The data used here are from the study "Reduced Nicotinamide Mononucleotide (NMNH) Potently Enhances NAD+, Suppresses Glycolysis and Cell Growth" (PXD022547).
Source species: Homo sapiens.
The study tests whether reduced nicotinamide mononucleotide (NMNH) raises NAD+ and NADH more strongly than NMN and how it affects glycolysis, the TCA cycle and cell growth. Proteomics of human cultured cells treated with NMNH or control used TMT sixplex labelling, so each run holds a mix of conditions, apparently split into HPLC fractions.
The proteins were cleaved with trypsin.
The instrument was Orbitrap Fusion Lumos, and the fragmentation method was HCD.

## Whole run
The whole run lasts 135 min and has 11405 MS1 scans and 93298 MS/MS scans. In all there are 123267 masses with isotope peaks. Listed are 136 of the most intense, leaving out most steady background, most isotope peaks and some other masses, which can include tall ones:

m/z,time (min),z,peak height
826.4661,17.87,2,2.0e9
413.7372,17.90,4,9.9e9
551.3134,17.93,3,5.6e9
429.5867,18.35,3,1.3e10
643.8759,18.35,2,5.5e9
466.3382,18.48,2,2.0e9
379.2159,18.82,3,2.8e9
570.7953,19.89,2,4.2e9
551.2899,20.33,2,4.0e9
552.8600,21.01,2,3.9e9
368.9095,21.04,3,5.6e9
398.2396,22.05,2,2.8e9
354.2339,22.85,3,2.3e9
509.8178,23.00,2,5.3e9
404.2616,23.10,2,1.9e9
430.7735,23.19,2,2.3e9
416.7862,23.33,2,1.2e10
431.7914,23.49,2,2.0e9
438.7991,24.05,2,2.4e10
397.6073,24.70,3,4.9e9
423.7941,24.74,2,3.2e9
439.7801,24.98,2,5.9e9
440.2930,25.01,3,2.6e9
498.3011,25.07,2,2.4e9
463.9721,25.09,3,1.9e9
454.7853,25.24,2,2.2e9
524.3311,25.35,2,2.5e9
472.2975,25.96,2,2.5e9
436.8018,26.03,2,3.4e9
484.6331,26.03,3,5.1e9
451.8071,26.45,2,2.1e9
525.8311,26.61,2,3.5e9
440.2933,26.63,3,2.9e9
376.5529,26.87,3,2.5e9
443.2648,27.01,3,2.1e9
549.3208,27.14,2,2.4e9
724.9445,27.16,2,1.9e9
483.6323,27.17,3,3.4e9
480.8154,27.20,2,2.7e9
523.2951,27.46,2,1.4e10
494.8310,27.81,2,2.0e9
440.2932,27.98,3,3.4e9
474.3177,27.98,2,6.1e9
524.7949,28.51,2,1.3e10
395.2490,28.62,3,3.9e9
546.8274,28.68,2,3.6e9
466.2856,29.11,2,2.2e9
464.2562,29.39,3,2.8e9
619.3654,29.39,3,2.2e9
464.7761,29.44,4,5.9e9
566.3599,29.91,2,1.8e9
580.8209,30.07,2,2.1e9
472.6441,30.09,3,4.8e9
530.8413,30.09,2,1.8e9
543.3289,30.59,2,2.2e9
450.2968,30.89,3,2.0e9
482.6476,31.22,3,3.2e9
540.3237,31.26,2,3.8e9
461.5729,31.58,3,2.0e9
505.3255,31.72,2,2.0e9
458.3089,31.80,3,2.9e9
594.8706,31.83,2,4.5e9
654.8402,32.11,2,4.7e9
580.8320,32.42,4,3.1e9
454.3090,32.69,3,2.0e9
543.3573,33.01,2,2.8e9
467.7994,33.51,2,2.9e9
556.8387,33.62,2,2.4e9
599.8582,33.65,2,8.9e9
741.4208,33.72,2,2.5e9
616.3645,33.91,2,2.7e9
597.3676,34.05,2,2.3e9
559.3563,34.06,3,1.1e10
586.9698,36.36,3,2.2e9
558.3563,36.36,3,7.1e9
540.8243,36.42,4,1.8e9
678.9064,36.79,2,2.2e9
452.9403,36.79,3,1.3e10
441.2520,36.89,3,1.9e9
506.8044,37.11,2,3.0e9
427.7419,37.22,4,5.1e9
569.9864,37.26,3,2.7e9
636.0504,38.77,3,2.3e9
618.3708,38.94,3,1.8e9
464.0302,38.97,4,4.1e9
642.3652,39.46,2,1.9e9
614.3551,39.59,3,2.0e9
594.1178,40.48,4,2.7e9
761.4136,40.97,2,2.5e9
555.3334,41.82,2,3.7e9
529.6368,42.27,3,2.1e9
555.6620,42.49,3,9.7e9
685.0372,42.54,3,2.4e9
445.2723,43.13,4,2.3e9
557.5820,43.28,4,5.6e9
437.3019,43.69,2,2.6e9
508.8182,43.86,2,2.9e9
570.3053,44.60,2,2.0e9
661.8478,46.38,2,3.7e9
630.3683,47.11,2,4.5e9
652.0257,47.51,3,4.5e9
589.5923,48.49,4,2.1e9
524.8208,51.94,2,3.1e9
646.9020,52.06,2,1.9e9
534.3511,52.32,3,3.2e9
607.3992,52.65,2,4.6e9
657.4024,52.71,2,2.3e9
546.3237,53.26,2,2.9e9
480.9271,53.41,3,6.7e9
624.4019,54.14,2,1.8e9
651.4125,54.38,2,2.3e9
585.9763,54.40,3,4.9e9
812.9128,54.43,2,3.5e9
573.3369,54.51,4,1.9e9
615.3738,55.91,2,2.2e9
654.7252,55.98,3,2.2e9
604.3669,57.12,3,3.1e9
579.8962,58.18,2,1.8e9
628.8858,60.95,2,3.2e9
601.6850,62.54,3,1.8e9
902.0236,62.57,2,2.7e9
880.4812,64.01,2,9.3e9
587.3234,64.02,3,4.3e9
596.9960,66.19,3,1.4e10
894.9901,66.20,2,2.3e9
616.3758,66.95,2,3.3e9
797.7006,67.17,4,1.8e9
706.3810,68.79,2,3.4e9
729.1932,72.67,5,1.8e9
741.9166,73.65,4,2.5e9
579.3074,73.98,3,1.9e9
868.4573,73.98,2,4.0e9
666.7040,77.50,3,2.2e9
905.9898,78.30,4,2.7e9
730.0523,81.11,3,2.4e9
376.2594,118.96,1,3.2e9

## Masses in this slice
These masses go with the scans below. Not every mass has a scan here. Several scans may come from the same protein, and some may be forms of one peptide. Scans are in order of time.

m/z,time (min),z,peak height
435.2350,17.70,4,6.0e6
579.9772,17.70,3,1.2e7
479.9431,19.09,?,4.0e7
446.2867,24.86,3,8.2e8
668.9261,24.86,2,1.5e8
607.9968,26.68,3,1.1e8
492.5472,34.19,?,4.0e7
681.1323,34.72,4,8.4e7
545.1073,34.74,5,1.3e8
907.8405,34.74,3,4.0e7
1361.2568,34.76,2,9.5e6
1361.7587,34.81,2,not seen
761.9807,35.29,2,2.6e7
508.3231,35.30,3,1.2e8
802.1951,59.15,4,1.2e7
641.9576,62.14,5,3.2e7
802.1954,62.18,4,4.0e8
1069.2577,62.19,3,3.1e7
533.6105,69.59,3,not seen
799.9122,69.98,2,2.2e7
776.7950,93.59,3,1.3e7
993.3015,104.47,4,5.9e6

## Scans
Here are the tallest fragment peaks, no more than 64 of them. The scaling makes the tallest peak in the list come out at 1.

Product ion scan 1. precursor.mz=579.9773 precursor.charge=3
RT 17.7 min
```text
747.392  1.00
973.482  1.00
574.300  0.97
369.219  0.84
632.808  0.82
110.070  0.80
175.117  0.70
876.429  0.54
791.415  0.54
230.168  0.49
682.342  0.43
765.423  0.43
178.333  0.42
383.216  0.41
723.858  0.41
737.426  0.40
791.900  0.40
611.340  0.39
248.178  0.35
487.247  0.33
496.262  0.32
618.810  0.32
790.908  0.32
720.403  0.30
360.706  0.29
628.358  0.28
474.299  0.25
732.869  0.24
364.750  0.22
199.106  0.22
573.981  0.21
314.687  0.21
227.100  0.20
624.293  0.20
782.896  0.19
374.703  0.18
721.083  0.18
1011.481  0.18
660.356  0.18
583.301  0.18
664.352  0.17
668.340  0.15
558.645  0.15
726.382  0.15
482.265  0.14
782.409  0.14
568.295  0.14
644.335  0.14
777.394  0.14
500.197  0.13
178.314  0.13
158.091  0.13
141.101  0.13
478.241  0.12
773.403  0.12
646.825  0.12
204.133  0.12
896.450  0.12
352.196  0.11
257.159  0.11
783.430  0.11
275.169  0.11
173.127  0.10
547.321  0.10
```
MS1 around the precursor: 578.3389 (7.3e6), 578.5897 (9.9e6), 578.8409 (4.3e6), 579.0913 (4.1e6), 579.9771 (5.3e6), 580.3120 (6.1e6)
Fragment annotation:
H immonium 110.07
y(1)-NH3 158.09
y(1) 175.12
PE-CO internal 199.11
PE internal 227.10
cleaved tag 230.17
y(2)-NH3 257.16
b(3)^2 314.69
b(4)-NH3^2 374.70
b(4)^2 383.22
y(4) 474.30
y(9)-H2O^2 478.24
y(9)^2 487.25
b(6)^2 496.26
PESGE internal 500.20
b(8)^2 568.30
p-NH3^3 574.30
b(3)-NH3 611.34
b(9)-NH3^2 624.29
b(9)^2 632.81
y(6) 660.36
b(10)^2 682.34
b(11)-H2O^2 723.86
b(11)^2 732.87
a(4) 737.43
y(7) 747.39
b(4) 765.42
b(12)-H2O^2 773.40
y(8) 876.43
y(9) 973.48
Top candidate: (tmt)-RQNHPESGEVTVR 0.99
Protein: Histone acetyltransferase p300 (EP300, Q09472)

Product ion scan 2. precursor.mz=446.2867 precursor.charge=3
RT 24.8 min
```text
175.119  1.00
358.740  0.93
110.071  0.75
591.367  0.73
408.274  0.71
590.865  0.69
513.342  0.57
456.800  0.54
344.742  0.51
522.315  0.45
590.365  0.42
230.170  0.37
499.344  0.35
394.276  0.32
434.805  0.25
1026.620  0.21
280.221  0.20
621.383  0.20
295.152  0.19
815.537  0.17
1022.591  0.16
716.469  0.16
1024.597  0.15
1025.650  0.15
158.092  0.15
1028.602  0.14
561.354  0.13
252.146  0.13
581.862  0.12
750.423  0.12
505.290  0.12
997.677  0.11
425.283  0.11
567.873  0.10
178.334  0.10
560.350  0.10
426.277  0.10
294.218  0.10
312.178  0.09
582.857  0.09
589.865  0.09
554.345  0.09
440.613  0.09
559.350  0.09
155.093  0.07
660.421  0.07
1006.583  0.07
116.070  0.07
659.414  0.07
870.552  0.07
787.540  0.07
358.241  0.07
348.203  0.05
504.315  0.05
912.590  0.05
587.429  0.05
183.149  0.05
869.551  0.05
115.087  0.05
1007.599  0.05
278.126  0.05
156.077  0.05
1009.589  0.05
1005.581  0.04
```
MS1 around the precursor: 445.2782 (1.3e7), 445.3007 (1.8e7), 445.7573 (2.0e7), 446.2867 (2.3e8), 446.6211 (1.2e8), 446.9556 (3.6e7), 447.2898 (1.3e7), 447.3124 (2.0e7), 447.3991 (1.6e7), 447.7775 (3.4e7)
Fragment annotation:
H immonium 110.07
y(1)-NH3 158.09
y(1) 175.12
cleaved tag 230.17
b(1)^2 294.22
y(2)-NH3 295.15
y(2) 312.18
PIH internal 348.20
b(2)^2 358.74
b(3)^2 408.27
p-NH3^3 440.61
b(4)^2 456.80
y(4)-NH3 505.29
b(5)^2 513.34
y(4) 522.32
b(1) 587.43
y(5) 621.38
b(2) 716.47
y(6) 750.42
a(3) 787.54
b(3) 815.54
b(4) 912.59
Top candidate: (tmt)-K(tmt)EVPIHR 0.99
Protein: Staphylococcal nuclease domain-containing protein 1 (SND1, Q7KZF4)

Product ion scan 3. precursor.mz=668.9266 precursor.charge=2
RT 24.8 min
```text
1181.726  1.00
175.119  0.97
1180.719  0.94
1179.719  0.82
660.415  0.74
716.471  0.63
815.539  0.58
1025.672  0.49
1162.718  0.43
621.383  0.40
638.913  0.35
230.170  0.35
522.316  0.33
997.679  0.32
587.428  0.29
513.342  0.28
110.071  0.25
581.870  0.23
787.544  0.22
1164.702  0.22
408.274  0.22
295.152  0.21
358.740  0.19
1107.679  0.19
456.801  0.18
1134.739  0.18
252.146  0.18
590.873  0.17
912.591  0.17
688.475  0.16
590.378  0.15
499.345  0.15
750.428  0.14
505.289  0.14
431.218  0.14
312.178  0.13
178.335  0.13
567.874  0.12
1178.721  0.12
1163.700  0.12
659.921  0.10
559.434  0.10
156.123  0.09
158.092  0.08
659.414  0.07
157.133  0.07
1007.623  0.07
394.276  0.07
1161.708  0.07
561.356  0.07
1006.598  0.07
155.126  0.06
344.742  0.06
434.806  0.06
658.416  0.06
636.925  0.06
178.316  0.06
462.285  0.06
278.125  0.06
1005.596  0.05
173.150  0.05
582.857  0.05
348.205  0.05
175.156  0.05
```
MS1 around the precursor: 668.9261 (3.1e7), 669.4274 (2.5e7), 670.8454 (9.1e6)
Same neutral mass as scan 2, in a different charge state and at about the same time. Shared peaks include scan 2's b(4), b(4)^2, b(5)^2, y(1), y(2), y(4), y(5) and y(6).
Fragment annotation:
H immonium 110.07
y(1)-NH3 158.09
y(1) 175.12
cleaved tag 230.17
y(2)-NH3 295.15
y(2) 312.18
PIH internal 348.21
b(4)^2 456.80
y(4)-NH3 505.29
b(5)^2 513.34
y(4) 522.32
a(1) 559.43
b(6)^2 581.87
b(1) 587.43
y(5) 621.38
p-H2O^2 659.92
p-NH3^2 660.42
a(2) 688.48
b(2) 716.47
y(6) 750.43
a(3) 787.54
b(3) 815.54
b(4) 912.59
a(5) 997.68
b(5) 1025.67
Top candidate: (tmt)-K(tmt)EVPIHR 0.99
Protein: Staphylococcal nuclease domain-containing protein 1 (SND1, Q7KZF4)

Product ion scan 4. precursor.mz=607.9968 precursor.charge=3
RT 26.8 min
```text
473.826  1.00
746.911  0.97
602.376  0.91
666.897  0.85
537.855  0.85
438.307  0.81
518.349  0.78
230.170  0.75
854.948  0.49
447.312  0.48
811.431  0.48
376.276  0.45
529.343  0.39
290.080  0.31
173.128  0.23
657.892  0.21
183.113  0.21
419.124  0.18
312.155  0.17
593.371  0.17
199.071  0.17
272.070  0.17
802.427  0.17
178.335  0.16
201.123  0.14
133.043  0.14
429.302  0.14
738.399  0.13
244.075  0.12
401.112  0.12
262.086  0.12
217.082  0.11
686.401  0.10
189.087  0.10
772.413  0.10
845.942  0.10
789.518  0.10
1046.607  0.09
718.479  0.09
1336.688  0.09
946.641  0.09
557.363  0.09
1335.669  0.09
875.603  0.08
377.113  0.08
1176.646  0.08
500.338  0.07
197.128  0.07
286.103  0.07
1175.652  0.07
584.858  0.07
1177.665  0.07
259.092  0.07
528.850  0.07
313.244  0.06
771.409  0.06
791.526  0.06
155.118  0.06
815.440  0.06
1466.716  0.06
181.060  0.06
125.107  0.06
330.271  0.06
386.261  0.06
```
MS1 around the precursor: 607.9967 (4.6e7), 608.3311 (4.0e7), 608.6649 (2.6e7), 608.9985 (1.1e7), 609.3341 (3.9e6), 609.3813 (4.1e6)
Fragment annotation:
C(cam) immonium 133.04
a(2) 173.13
b(2)-H2O 183.11
SE-CO internal 189.09
SE-H2O internal 199.07
b(2) 201.12
SE internal 217.08
cleaved tag 230.17
EE internal 259.09
EC(cam)-CO internal 262.09
EC(cam)-H2O internal 272.07
EC(cam) internal 290.08
b(3)-H2O 312.16
y(1) 376.28
SEC(cam) internal 377.11
EC(cam)E-H2O internal 401.11
EC(cam)E internal 419.12
y(2)-H2O 429.30
y(4)^2 438.31
y(2) 447.31
y(5)^2 473.83
y(3)-H2O 500.34
y(3) 518.35
y(6)-NH3^2 529.34
y(6)^2 537.86
QAK(tmt) internal 557.36
y(7)-H2O^2 593.37
y(7)^2 602.38
y(8)-H2O^2 657.89
y(8)^2 666.90
EQAK(tmt) internal 686.40
y(9)-NH3^2 738.40
y(9)^2 746.91
y(10)-H2O^2 802.43
y(10)^2 811.43
y(11)-H2O^2 845.94
y(11)^2 854.95
y(4) 875.60
y(5) 946.64
Top candidate: LSEC(cam)EEQAK(tmt)AAK(tmt) 0.99
Protein: Staphylococcal nuclease domain-containing protein 1 (SND1, Q7KZF4)

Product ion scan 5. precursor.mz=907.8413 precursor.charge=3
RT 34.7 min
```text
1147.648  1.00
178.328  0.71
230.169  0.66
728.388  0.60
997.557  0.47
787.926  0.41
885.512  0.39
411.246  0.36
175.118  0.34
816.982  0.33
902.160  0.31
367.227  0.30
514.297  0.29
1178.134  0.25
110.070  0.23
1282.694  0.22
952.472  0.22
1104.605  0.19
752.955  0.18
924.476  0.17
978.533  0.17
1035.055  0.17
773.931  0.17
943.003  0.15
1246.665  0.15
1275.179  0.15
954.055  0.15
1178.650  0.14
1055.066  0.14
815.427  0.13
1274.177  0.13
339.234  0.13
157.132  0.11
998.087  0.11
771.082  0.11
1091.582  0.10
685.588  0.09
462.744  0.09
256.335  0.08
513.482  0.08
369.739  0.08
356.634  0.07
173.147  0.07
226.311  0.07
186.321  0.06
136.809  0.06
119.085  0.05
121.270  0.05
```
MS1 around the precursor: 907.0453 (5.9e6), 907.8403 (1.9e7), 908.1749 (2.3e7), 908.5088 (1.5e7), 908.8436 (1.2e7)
Fragment annotation:
H immonium 110.07
y(1) 175.12
cleaved tag 230.17
a(1) 339.23
b(1) 367.23
y(3) 411.25
b(2) 514.30
b(4) 728.39
y(11)^2 752.96
b(9)^2 787.93
b(5) 815.43
y(12)^2 816.98
y(13)^2 885.51
p-NH3^3 902.16
a(6) 924.48
b(12)^2 943.00
b(6) 952.47
y(14)^2 954.06
b(13)^2 978.53
y(15)^2 997.56
b(14)^2 1035.06
y(16)^2 1055.07
y(17)^2 1104.61
y(10) 1147.65
y(18)^2 1178.13
b(18)^2 1274.18
Top candidate: (tmt)-HFVDSHHQK(tmt)PVNAIIEHVR 0.99
Protein: Staphylococcal nuclease domain-containing protein 1 (SND1, Q7KZF4)

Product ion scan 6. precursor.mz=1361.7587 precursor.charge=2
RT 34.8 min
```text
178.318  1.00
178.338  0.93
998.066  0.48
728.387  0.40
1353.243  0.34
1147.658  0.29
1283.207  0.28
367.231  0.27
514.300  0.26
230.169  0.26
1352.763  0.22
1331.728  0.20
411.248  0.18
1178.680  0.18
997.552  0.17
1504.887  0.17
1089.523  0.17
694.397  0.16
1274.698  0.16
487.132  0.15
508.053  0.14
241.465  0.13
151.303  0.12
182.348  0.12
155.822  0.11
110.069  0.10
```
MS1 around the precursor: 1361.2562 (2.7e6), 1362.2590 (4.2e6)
Fragment annotation:
H immonium 110.07
cleaved tag 230.17
b(1) 367.23
y(3) 411.25
b(2) 514.30
b(4) 728.39
y(15)^2 997.55
b(7) 1089.52
y(10) 1147.66
p-NH3^2 1352.76
y(11) 1504.89
Top candidate: (tmt)-HFVDSHHQK(tmt)PVNAIIEHVR as its M+1 isotope 0.90
Protein: Staphylococcal nuclease domain-containing protein 1 (SND1, Q7KZF4)

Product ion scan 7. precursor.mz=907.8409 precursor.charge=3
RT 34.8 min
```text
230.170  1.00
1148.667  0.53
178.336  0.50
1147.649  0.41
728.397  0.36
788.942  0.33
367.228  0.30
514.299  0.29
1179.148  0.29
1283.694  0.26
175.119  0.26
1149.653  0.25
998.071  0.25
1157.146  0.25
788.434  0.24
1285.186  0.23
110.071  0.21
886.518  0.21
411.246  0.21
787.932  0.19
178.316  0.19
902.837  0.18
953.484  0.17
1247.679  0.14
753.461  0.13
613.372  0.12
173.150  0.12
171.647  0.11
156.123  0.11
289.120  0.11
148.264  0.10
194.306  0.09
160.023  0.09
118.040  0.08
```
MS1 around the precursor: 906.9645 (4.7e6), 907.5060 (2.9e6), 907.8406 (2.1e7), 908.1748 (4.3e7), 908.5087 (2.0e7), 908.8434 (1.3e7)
The same precursor as scan 5 and at about the same time. The peaks in common include scan 5's b(1), b(2), b(4), b(9)^2, y(1), y(3) and y(10).
Fragment annotation:
H immonium 110.07
y(1) 175.12
cleaved tag 230.17
b(1) 367.23
y(3) 411.25
b(2) 514.30
b(3) 613.37
b(4) 728.40
b(9)^2 787.93
b(9)^2 isotope 788.43
b(9)^2 2nd isotope 788.94
y(10) 1147.65
Top candidate: (tmt)-HFVDSHHQK(tmt)PVNAIIEHVR 0.90
Protein: Staphylococcal nuclease domain-containing protein 1 (SND1, Q7KZF4)

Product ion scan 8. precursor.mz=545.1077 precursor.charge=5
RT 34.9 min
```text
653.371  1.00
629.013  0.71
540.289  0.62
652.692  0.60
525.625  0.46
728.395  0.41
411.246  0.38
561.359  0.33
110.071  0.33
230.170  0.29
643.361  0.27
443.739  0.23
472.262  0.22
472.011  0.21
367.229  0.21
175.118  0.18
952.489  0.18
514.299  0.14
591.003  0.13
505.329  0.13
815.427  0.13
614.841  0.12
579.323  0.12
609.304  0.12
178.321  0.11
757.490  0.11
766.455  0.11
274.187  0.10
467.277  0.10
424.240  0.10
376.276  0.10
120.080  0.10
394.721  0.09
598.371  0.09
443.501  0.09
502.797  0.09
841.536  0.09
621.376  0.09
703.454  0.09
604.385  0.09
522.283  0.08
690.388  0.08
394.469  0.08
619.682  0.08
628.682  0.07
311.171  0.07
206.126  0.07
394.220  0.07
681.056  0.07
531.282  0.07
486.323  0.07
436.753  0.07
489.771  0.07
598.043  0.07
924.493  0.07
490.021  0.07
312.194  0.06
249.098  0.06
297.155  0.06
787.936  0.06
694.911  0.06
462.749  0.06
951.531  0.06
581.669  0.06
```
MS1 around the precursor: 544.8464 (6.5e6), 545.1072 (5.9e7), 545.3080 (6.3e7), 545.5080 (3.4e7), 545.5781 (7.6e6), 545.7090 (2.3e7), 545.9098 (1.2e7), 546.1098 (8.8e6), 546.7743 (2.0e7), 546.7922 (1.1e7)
Same neutral mass as scan 5, at another charge and at about the same time. Shared peaks include scan 5's b(1), b(2), b(4), b(5), b(6), b(9)^2, y(1) and y(3).
Fragment annotation:
H immonium 110.07
F immonium 120.08
y(1) 175.12
y(3)^2 206.13
cleaved tag 230.17
y(2) 274.19
PVN internal 311.17
b(1) 367.23
y(3)-NH3 394.22
y(3) 411.25
QK(tmt) internal 486.32
b(2) 514.30
y(4)-H2O 522.28
b(9)^3 525.63
y(4) 540.29
b(11)^3 591.00
b(8)^2 609.30
b(12)^3 629.01
b(13)^3 652.69
y(5) 653.37
b(14)^3 690.39
b(4) 728.40
y(6) 766.46
b(9)^2 787.94
b(5) 815.43
a(6) 924.49
y(8) 951.53
b(6) 952.49
Top candidate: (tmt)-HFVDSHHQK(tmt)PVNAIIEHVR 0.99
Protein: Staphylococcal nuclease domain-containing protein 1 (SND1, Q7KZF4)

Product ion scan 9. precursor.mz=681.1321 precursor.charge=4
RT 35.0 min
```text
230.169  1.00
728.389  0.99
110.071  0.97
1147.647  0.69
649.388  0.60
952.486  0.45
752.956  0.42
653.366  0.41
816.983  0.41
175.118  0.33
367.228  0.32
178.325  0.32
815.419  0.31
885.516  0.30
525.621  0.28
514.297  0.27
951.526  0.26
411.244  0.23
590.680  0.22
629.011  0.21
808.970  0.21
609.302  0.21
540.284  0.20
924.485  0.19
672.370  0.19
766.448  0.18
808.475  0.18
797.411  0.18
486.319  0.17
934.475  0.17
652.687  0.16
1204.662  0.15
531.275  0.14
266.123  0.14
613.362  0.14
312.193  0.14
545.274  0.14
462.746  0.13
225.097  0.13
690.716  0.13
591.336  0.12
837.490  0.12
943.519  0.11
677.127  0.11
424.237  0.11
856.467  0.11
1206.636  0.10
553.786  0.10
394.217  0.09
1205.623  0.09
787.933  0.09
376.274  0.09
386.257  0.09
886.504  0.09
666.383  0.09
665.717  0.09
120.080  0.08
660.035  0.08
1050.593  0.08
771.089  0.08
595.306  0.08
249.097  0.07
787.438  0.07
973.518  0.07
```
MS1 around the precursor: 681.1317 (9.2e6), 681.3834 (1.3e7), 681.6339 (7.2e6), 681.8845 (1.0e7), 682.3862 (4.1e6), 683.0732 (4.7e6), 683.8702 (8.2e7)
Same neutral mass as scan 7, in a different charge state and at about the same time. The peaks in common include that scan's b(1), b(2), b(3), b(4), b(9)^2, y(1), y(3) and y(10).
Fragment annotation:
H immonium 110.07
F immonium 120.08
y(1) 175.12
SH internal 225.10
cleaved tag 230.17
HQ internal 266.12
b(1) 367.23
y(3)-NH3 394.22
y(3) 411.24
QK(tmt) internal 486.32
b(2) 514.30
b(9)^3 525.62
y(4) 540.28
b(7)^2 545.27
y(13)^3 590.68
b(8)^2 609.30
b(3) 613.36
b(12)^3 629.01
b(13)^3 652.69
y(5) 653.37
b(4) 728.39
y(11)^2 752.96
y(6) 766.45
b(16)^3 771.09
b(9)^2 787.93
b(5)-H2O 797.41
y(12)-NH3^2 808.48
y(12)-NH3^2 isotope 808.97
b(5) 815.42
y(12)^2 816.98
y(7) 837.49
y(13)^2 885.52
a(6) 924.49
b(6)-H2O 934.48
y(8) 951.53
b(6) 952.49
y(9) 1050.59
y(10) 1147.65
Top candidate: (tmt)-HFVDSHHQK(tmt)PVNAIIEHVR 0.99
Protein: Staphylococcal nuclease domain-containing protein 1 (SND1, Q7KZF4)

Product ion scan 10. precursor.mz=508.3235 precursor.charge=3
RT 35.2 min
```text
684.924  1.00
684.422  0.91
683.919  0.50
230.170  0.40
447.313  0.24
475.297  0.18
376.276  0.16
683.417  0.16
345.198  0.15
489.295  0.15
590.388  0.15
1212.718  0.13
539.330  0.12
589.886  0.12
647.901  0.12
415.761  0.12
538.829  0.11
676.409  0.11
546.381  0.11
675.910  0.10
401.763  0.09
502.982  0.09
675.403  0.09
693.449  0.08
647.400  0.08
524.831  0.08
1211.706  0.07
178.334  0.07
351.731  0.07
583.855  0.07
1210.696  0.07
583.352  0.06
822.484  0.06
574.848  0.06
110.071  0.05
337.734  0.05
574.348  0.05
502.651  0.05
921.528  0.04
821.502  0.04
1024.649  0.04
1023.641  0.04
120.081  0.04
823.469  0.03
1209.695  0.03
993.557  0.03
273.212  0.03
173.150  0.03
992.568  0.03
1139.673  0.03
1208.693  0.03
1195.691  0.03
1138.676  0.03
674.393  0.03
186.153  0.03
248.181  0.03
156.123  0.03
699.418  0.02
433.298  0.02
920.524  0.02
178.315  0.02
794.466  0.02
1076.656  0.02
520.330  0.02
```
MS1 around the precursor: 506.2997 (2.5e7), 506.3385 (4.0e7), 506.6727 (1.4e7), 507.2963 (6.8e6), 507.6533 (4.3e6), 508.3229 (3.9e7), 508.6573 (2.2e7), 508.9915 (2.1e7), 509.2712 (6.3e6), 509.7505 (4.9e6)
Fragment annotation:
F immonium 120.08
cleaved tag 230.17
b(1) 345.20
b(2)^2 351.73
y(1) 376.28
b(3)^2 415.76
y(2) 447.31
b(4)^2 489.30
p-NH3^3 502.65
b(5)^2 538.83
b(5)^2 isotope 539.33
y(3) 546.38
b(6)^2 574.35
b(6)^2 isotope 574.85
y(6)^2 589.89
y(6)^2 isotope 590.39
y(4) 693.45
y(5) 821.50
b(5) 1076.66
Top candidate: (tmt)-DK(tmt)QFVAK(tmt) 0.99
Protein: Staphylococcal nuclease domain-containing protein 1 (SND1, Q7KZF4)

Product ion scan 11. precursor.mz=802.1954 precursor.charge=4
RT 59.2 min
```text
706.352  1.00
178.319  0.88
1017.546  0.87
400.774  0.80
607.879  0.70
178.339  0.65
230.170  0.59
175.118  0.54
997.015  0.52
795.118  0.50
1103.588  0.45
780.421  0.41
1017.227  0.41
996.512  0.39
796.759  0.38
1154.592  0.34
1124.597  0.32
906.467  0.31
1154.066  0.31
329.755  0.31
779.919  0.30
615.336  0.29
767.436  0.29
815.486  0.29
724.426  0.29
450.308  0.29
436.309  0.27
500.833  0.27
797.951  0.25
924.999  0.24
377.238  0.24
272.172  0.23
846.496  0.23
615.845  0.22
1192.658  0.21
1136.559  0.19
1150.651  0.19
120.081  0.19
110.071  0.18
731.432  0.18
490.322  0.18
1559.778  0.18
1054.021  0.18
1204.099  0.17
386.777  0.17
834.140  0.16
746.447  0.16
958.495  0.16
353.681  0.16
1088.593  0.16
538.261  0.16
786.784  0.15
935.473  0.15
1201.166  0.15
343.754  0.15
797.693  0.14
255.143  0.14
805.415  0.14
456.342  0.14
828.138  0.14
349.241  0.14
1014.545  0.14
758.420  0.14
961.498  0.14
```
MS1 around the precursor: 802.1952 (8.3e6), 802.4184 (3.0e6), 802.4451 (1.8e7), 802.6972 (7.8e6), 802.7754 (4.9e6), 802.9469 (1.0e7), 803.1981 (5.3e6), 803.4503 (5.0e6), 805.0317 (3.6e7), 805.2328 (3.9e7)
Fragment annotation:
F immonium 120.08
y(1) 175.12
cleaved tag 230.17
b(2)^2 343.75
y(6)^2 353.68
b(3)^2 400.77
b(4)^2 450.31
b(5)^2 500.83
y(4) 538.26
b(7)^2 607.88
y(6) 706.35
b(16)^3 724.43
b(17)^3 767.44
p-H2O^4 797.69
p-NH3^4 797.95
y(7) 805.42
b(10)-NH3^2 815.49
b(19)^3 834.14
y(8) 906.47
y(18)^2 996.51
y(18)^2 isotope 997.02
y(19)^2 1054.02
y(10) 1136.56
b(17)^2 1150.65
y(21)^2 1154.07
b(18)-NH3^2 1192.66
b(18)^2 1201.17
y(15) 1559.78
Top candidate: (tmt)-K(tmt)VNVTVDYIRPASPATETVPAFSER 0.99
Protein: Staphylococcal nuclease domain-containing protein 1 (SND1, Q7KZF4)

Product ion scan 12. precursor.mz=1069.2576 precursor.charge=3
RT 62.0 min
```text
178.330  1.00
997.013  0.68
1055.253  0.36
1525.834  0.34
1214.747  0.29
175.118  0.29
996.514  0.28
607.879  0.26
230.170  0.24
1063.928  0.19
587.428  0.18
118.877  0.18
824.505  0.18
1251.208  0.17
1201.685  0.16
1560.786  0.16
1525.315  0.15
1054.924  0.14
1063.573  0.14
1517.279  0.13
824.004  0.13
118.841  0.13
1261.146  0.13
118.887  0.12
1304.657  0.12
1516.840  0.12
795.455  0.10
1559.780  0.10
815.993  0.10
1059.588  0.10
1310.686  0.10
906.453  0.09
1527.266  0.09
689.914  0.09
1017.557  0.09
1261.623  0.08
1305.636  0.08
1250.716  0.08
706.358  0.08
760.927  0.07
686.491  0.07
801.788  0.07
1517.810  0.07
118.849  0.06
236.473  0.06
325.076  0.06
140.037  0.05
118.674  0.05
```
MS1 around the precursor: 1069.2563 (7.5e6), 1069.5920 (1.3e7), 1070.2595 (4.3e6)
The same neutral mass as scan 11, at another charge, but 3 min later. Shared peaks include that scan's b(7)^2, y(1), y(6), y(8), y(15) and y(18)^2.
Fragment annotation:
y(1) 175.12
cleaved tag 230.17
b(1) 587.43
b(7)^2 607.88
b(2) 686.49
y(6) 706.36
b(10)^2 824.00
b(10)^2 isotope 824.51
y(8) 906.45
y(18)^2 996.51
p-NH3^3 1063.57
b(7) 1214.75
b(19)^2 1250.72
b(19)^2 isotope 1251.21
y(12) 1304.66
y(15) 1559.78
y(15) isotope 1560.79
Top candidate: (tmt)-K(tmt)VNVTVDYIRPASPATETVPAFSER 0.90
Protein: Staphylococcal nuclease domain-containing protein 1 (SND1, Q7KZF4)

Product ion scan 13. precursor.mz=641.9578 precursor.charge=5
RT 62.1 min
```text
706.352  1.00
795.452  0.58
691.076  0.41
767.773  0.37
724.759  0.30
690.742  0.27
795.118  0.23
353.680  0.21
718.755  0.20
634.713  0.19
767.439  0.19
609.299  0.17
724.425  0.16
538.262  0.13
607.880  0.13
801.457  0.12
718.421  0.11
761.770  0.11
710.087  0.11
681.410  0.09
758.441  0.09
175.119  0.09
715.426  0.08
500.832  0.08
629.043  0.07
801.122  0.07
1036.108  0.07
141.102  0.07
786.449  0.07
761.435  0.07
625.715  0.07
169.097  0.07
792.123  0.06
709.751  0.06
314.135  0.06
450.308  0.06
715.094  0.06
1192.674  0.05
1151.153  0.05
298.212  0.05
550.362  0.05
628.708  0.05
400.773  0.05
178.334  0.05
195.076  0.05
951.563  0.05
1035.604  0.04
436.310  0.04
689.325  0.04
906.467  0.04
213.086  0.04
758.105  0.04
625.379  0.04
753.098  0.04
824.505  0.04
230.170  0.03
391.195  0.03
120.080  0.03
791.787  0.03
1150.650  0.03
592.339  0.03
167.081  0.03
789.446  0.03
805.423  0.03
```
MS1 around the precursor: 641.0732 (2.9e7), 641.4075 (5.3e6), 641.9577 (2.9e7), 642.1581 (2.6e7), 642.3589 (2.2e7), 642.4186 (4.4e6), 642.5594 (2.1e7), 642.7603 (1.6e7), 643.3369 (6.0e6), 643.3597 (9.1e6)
Same neutral mass as scan 11, at another charge, but 3 min later. The peaks in common include scan 11's b(17)^2, b(17)^3, y(1), y(4), y(6), y(6)^2, y(7) and y(8).
Fragment annotation:
F immonium 120.08
PA-CO internal 141.10
PA internal 169.10
y(1) 175.12
cleaved tag 230.17
y(6)^2 353.68
y(3) 391.20
b(3)^2 400.77
b(4)^2 450.31
b(5)^2 500.83
y(4) 538.26
b(6)^2 550.36
b(7)^2 607.88
y(5) 609.30
b(13)^3 634.71
y(6)-NH3 689.33
b(15)^3 690.74
b(15)^3 isotope 691.08
y(6) 706.35
b(16)^3 724.43
b(16)^3 isotope 724.76
b(17)^3 767.44
b(17)^3 isotope 767.77
b(18)^3 801.12
b(18)^3 isotope 801.46
y(7) 805.42
y(8) 906.47
b(13)^2 951.56
b(15)^2 1035.60
b(15)^2 isotope 1036.11
b(17)^2 1150.65
b(17)^2 isotope 1151.15
b(18)-NH3^2 1192.67
Top candidate: (tmt)-K(tmt)VNVTVDYIRPASPATETVPAFSER 0.99
Protein: Staphylococcal nuclease domain-containing protein 1 (SND1, Q7KZF4)

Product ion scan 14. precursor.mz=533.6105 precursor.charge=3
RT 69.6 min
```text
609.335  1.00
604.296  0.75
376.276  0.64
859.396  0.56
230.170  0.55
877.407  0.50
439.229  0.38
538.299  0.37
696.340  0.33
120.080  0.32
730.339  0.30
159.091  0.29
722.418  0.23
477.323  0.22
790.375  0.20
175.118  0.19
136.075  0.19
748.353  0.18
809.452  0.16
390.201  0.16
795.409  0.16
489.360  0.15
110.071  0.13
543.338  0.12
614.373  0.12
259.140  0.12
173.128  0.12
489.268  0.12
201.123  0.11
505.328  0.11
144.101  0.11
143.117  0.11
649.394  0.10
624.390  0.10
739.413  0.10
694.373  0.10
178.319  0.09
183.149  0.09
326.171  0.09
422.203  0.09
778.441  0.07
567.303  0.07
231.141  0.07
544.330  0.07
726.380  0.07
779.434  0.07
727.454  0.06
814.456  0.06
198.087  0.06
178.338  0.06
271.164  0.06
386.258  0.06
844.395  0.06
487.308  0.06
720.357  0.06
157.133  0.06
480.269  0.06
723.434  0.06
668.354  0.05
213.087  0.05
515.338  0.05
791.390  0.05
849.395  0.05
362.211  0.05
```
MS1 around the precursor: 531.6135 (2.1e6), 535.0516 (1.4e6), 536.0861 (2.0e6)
Fragment annotation:
Y immonium 136.08
W immonium 159.09
SI-CO internal 173.13
y(1) 175.12
SI internal 201.12
cleaved tag 230.17
y(2)-NH3 259.14
b(1) 390.20
y(3)-NH3 422.20
y(3) 439.23
b(2) 489.27
y(4) 538.30
b(3) 604.30
y(5) 609.34
y(6) 722.42
b(4) 790.38
y(7) 809.45
b(5)-H2O 859.40
b(5) 877.41
Top candidate: (tmt)-C(cam)VDWSIAVYTR 0.99
Protein: Staphylococcal nuclease domain-containing protein 1 (SND1, Q7KZF4)

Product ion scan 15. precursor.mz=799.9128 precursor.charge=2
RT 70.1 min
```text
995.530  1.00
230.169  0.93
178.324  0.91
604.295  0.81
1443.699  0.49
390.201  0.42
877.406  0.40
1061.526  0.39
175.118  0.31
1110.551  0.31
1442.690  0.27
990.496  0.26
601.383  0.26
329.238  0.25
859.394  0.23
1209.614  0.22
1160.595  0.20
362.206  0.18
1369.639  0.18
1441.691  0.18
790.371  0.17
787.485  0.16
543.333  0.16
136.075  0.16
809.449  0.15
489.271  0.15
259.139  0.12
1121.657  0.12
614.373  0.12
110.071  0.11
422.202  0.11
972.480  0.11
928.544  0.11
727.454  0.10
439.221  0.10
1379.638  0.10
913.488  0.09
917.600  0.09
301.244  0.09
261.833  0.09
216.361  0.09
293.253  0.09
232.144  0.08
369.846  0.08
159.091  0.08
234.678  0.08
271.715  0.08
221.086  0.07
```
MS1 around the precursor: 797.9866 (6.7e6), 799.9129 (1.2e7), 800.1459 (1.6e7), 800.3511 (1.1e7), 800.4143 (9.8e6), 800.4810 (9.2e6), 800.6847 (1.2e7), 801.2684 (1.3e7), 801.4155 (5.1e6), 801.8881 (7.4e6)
Same neutral mass as scan 14, at another charge. The peaks in common include that scan's b(1), b(2), b(3), b(4), b(5), y(1) and y(7).
Fragment annotation:
Y immonium 136.08
W immonium 159.09
y(1) 175.12
cleaved tag 230.17
y(2)-NH3 259.14
a(1) 362.21
b(1) 390.20
y(3)-NH3 422.20
b(2) 489.27
b(3) 604.30
b(4) 790.37
y(7) 809.45
b(5)-H2O 859.39
b(5) 877.41
b(6)-H2O 972.48
b(6) 990.50
y(8) 995.53
b(7) 1061.53
y(9) 1110.55
b(8) 1160.60
y(10) 1209.61
Top candidate: (tmt)-C(cam)VDWSIAVYTR 0.99
Protein: Staphylococcal nuclease domain-containing protein 1 (SND1, Q7KZF4)

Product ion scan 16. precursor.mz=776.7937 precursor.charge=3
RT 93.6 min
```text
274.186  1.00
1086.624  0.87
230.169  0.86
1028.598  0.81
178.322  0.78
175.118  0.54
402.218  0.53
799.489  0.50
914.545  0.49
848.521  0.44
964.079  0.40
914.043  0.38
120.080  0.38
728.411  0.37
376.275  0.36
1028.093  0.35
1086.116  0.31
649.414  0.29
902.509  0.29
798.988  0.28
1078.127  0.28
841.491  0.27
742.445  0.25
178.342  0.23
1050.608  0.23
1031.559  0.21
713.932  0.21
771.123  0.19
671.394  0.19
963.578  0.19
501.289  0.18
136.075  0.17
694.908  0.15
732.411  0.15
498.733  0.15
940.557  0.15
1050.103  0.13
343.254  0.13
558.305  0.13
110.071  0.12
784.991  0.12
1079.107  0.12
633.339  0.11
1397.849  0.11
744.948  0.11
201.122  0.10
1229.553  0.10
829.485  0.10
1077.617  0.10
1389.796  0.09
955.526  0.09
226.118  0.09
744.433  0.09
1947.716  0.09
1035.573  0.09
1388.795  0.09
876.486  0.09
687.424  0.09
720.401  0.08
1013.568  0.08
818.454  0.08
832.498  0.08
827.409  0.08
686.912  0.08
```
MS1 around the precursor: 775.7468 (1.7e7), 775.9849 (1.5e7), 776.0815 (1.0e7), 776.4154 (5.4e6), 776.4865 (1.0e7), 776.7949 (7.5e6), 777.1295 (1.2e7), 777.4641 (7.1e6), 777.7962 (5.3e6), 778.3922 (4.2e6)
Fragment annotation:
y(1) 175.12
cleaved tag 230.17
y(2) 274.19
b(2) 402.22
b(3) 501.29
b(4) 558.31
y(5) 633.34
b(9)^2 649.41
b(5) 671.39
y(10)^2 694.91
b(10)^2 713.93
b(6) 728.41
y(6) 732.41
b(11)^2 742.45
y(11)^2 744.43
p-NH3^3 771.12
b(12)^2 798.99
b(12)^2 isotope 799.49
y(13)^2 829.49
b(7) 841.49
b(13)^2 848.52
y(8) 902.51
b(14)^2 914.04
y(15)^2 914.55
b(8) 940.56
b(15)^2 963.58
y(16)^2 964.08
b(16)^2 1028.09
b(16)^2 isotope 1028.60
y(9) 1031.56
b(17)^2 1077.62
y(10) 1388.80
y(10) isotope 1389.80
Top candidate: (tmt)-GDVGLGLVK(tmt)EGLVMVEVR 0.99
Protein: Staphylococcal nuclease domain-containing protein 1 (SND1, Q7KZF4)

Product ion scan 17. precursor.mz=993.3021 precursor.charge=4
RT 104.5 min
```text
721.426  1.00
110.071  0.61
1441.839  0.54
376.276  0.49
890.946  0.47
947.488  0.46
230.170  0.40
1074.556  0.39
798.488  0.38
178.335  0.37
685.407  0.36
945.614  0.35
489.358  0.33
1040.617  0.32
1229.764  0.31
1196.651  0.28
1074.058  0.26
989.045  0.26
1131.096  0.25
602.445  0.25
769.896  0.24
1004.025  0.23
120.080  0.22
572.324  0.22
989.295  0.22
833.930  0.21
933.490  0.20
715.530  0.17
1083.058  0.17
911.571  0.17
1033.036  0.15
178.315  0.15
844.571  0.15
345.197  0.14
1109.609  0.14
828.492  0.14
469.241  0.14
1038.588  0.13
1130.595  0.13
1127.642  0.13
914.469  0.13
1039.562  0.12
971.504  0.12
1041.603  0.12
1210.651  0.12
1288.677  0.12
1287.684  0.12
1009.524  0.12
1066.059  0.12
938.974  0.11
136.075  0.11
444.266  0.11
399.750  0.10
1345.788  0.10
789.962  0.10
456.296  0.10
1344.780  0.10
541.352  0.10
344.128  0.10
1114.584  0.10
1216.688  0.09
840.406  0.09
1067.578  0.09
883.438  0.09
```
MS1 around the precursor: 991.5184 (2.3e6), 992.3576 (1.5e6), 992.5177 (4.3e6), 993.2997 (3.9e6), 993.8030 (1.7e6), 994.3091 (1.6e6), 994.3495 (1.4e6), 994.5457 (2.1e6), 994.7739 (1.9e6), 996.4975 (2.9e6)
Fragment annotation:
H immonium 110.07
cleaved tag 230.17
b(1) 345.20
y(1) 376.28
b(2) 444.27
y(2) 489.36
b(3) 572.32
y(3) 602.45
b(4) 685.41
y(4) 715.53
y(11)^2 721.43
b(11)^2 769.90
y(12)^2 789.96
b(5) 798.49
b(12)^2 833.93
y(5) 844.57
b(13)^2 890.95
b(6) 911.57
b(14)-NH3^2 938.97
y(6) 945.61
b(14)^2 947.49
b(15)^2 1004.03
b(7) 1040.62
b(17)-H2O^2 1074.06
b(17)-NH3^2 1074.56
b(17)^2 1083.06
b(8) 1127.64
b(18)-H2O^2 1130.60
b(18)-NH3^2 1131.10
y(9) 1229.76
b(9) 1287.68
b(9) isotope 1288.68
y(10) 1344.78
y(10) isotope 1345.79
y(11) 1441.84
Top candidate: (tmt)-DVQIILESC(cam)HNQNILGTILHPN(deam)GNITELLLK(tmt) as its M+1 isotope 0.90
Protein: Staphylococcal nuclease domain-containing protein 1 (SND1, Q7KZF4)

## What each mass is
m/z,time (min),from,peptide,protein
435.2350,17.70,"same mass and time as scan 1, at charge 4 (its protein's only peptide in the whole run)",(tmt)-RQNHPESGEVTVR,EP300 (rests on one peptide)
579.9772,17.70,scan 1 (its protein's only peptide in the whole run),(tmt)-RQNHPESGEVTVR,EP300 (rests on one peptide)
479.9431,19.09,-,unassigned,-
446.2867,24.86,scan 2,(tmt)-K(tmt)EVPIHR,SND1
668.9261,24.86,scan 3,(tmt)-K(tmt)EVPIHR,SND1
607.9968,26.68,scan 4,LSEC(cam)EEQAK(tmt)AAK(tmt),SND1
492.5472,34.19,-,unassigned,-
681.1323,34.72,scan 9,(tmt)-HFVDSHHQK(tmt)PVNAIIEHVR,SND1
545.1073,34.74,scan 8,(tmt)-HFVDSHHQK(tmt)PVNAIIEHVR,SND1
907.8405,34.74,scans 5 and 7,(tmt)-HFVDSHHQK(tmt)PVNAIIEHVR,SND1
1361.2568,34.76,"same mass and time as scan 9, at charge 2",(tmt)-HFVDSHHQK(tmt)PVNAIIEHVR,SND1
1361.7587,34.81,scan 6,(tmt)-HFVDSHHQK(tmt)PVNAIIEHVR as its M+1 isotope,SND1
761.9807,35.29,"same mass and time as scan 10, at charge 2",(tmt)-DK(tmt)QFVAK(tmt),SND1
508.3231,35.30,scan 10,(tmt)-DK(tmt)QFVAK(tmt),SND1
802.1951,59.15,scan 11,(tmt)-K(tmt)VNVTVDYIRPASPATETVPAFSER,SND1
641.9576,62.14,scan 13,(tmt)-K(tmt)VNVTVDYIRPASPATETVPAFSER,SND1
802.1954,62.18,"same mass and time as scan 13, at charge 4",(tmt)-K(tmt)VNVTVDYIRPASPATETVPAFSER,SND1
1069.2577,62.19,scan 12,(tmt)-K(tmt)VNVTVDYIRPASPATETVPAFSER,SND1
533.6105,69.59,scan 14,(tmt)-C(cam)VDWSIAVYTR,SND1
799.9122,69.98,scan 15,(tmt)-C(cam)VDWSIAVYTR,SND1
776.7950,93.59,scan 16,(tmt)-GDVGLGLVK(tmt)EGLVMVEVR,SND1
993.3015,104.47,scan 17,(tmt)-DVQIILESC(cam)HNQNILGTILHPN(deam)GNITELLLK(tmt) as its M+1 isotope,SND1

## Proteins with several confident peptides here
- Scans 2, 3, 4, 5, 6, 7, 8, 9, 10, 11, 12, 13, 14, 15, 16 and 17: 8 peptides of Staphylococcal nuclease domain-containing protein 1 (SND1, Q7KZF4). These scans cover residues 149-160, 185-203, 260-290, 296-306, 340-346, 414-438, 497-503 and 849-866 of its 910 residues.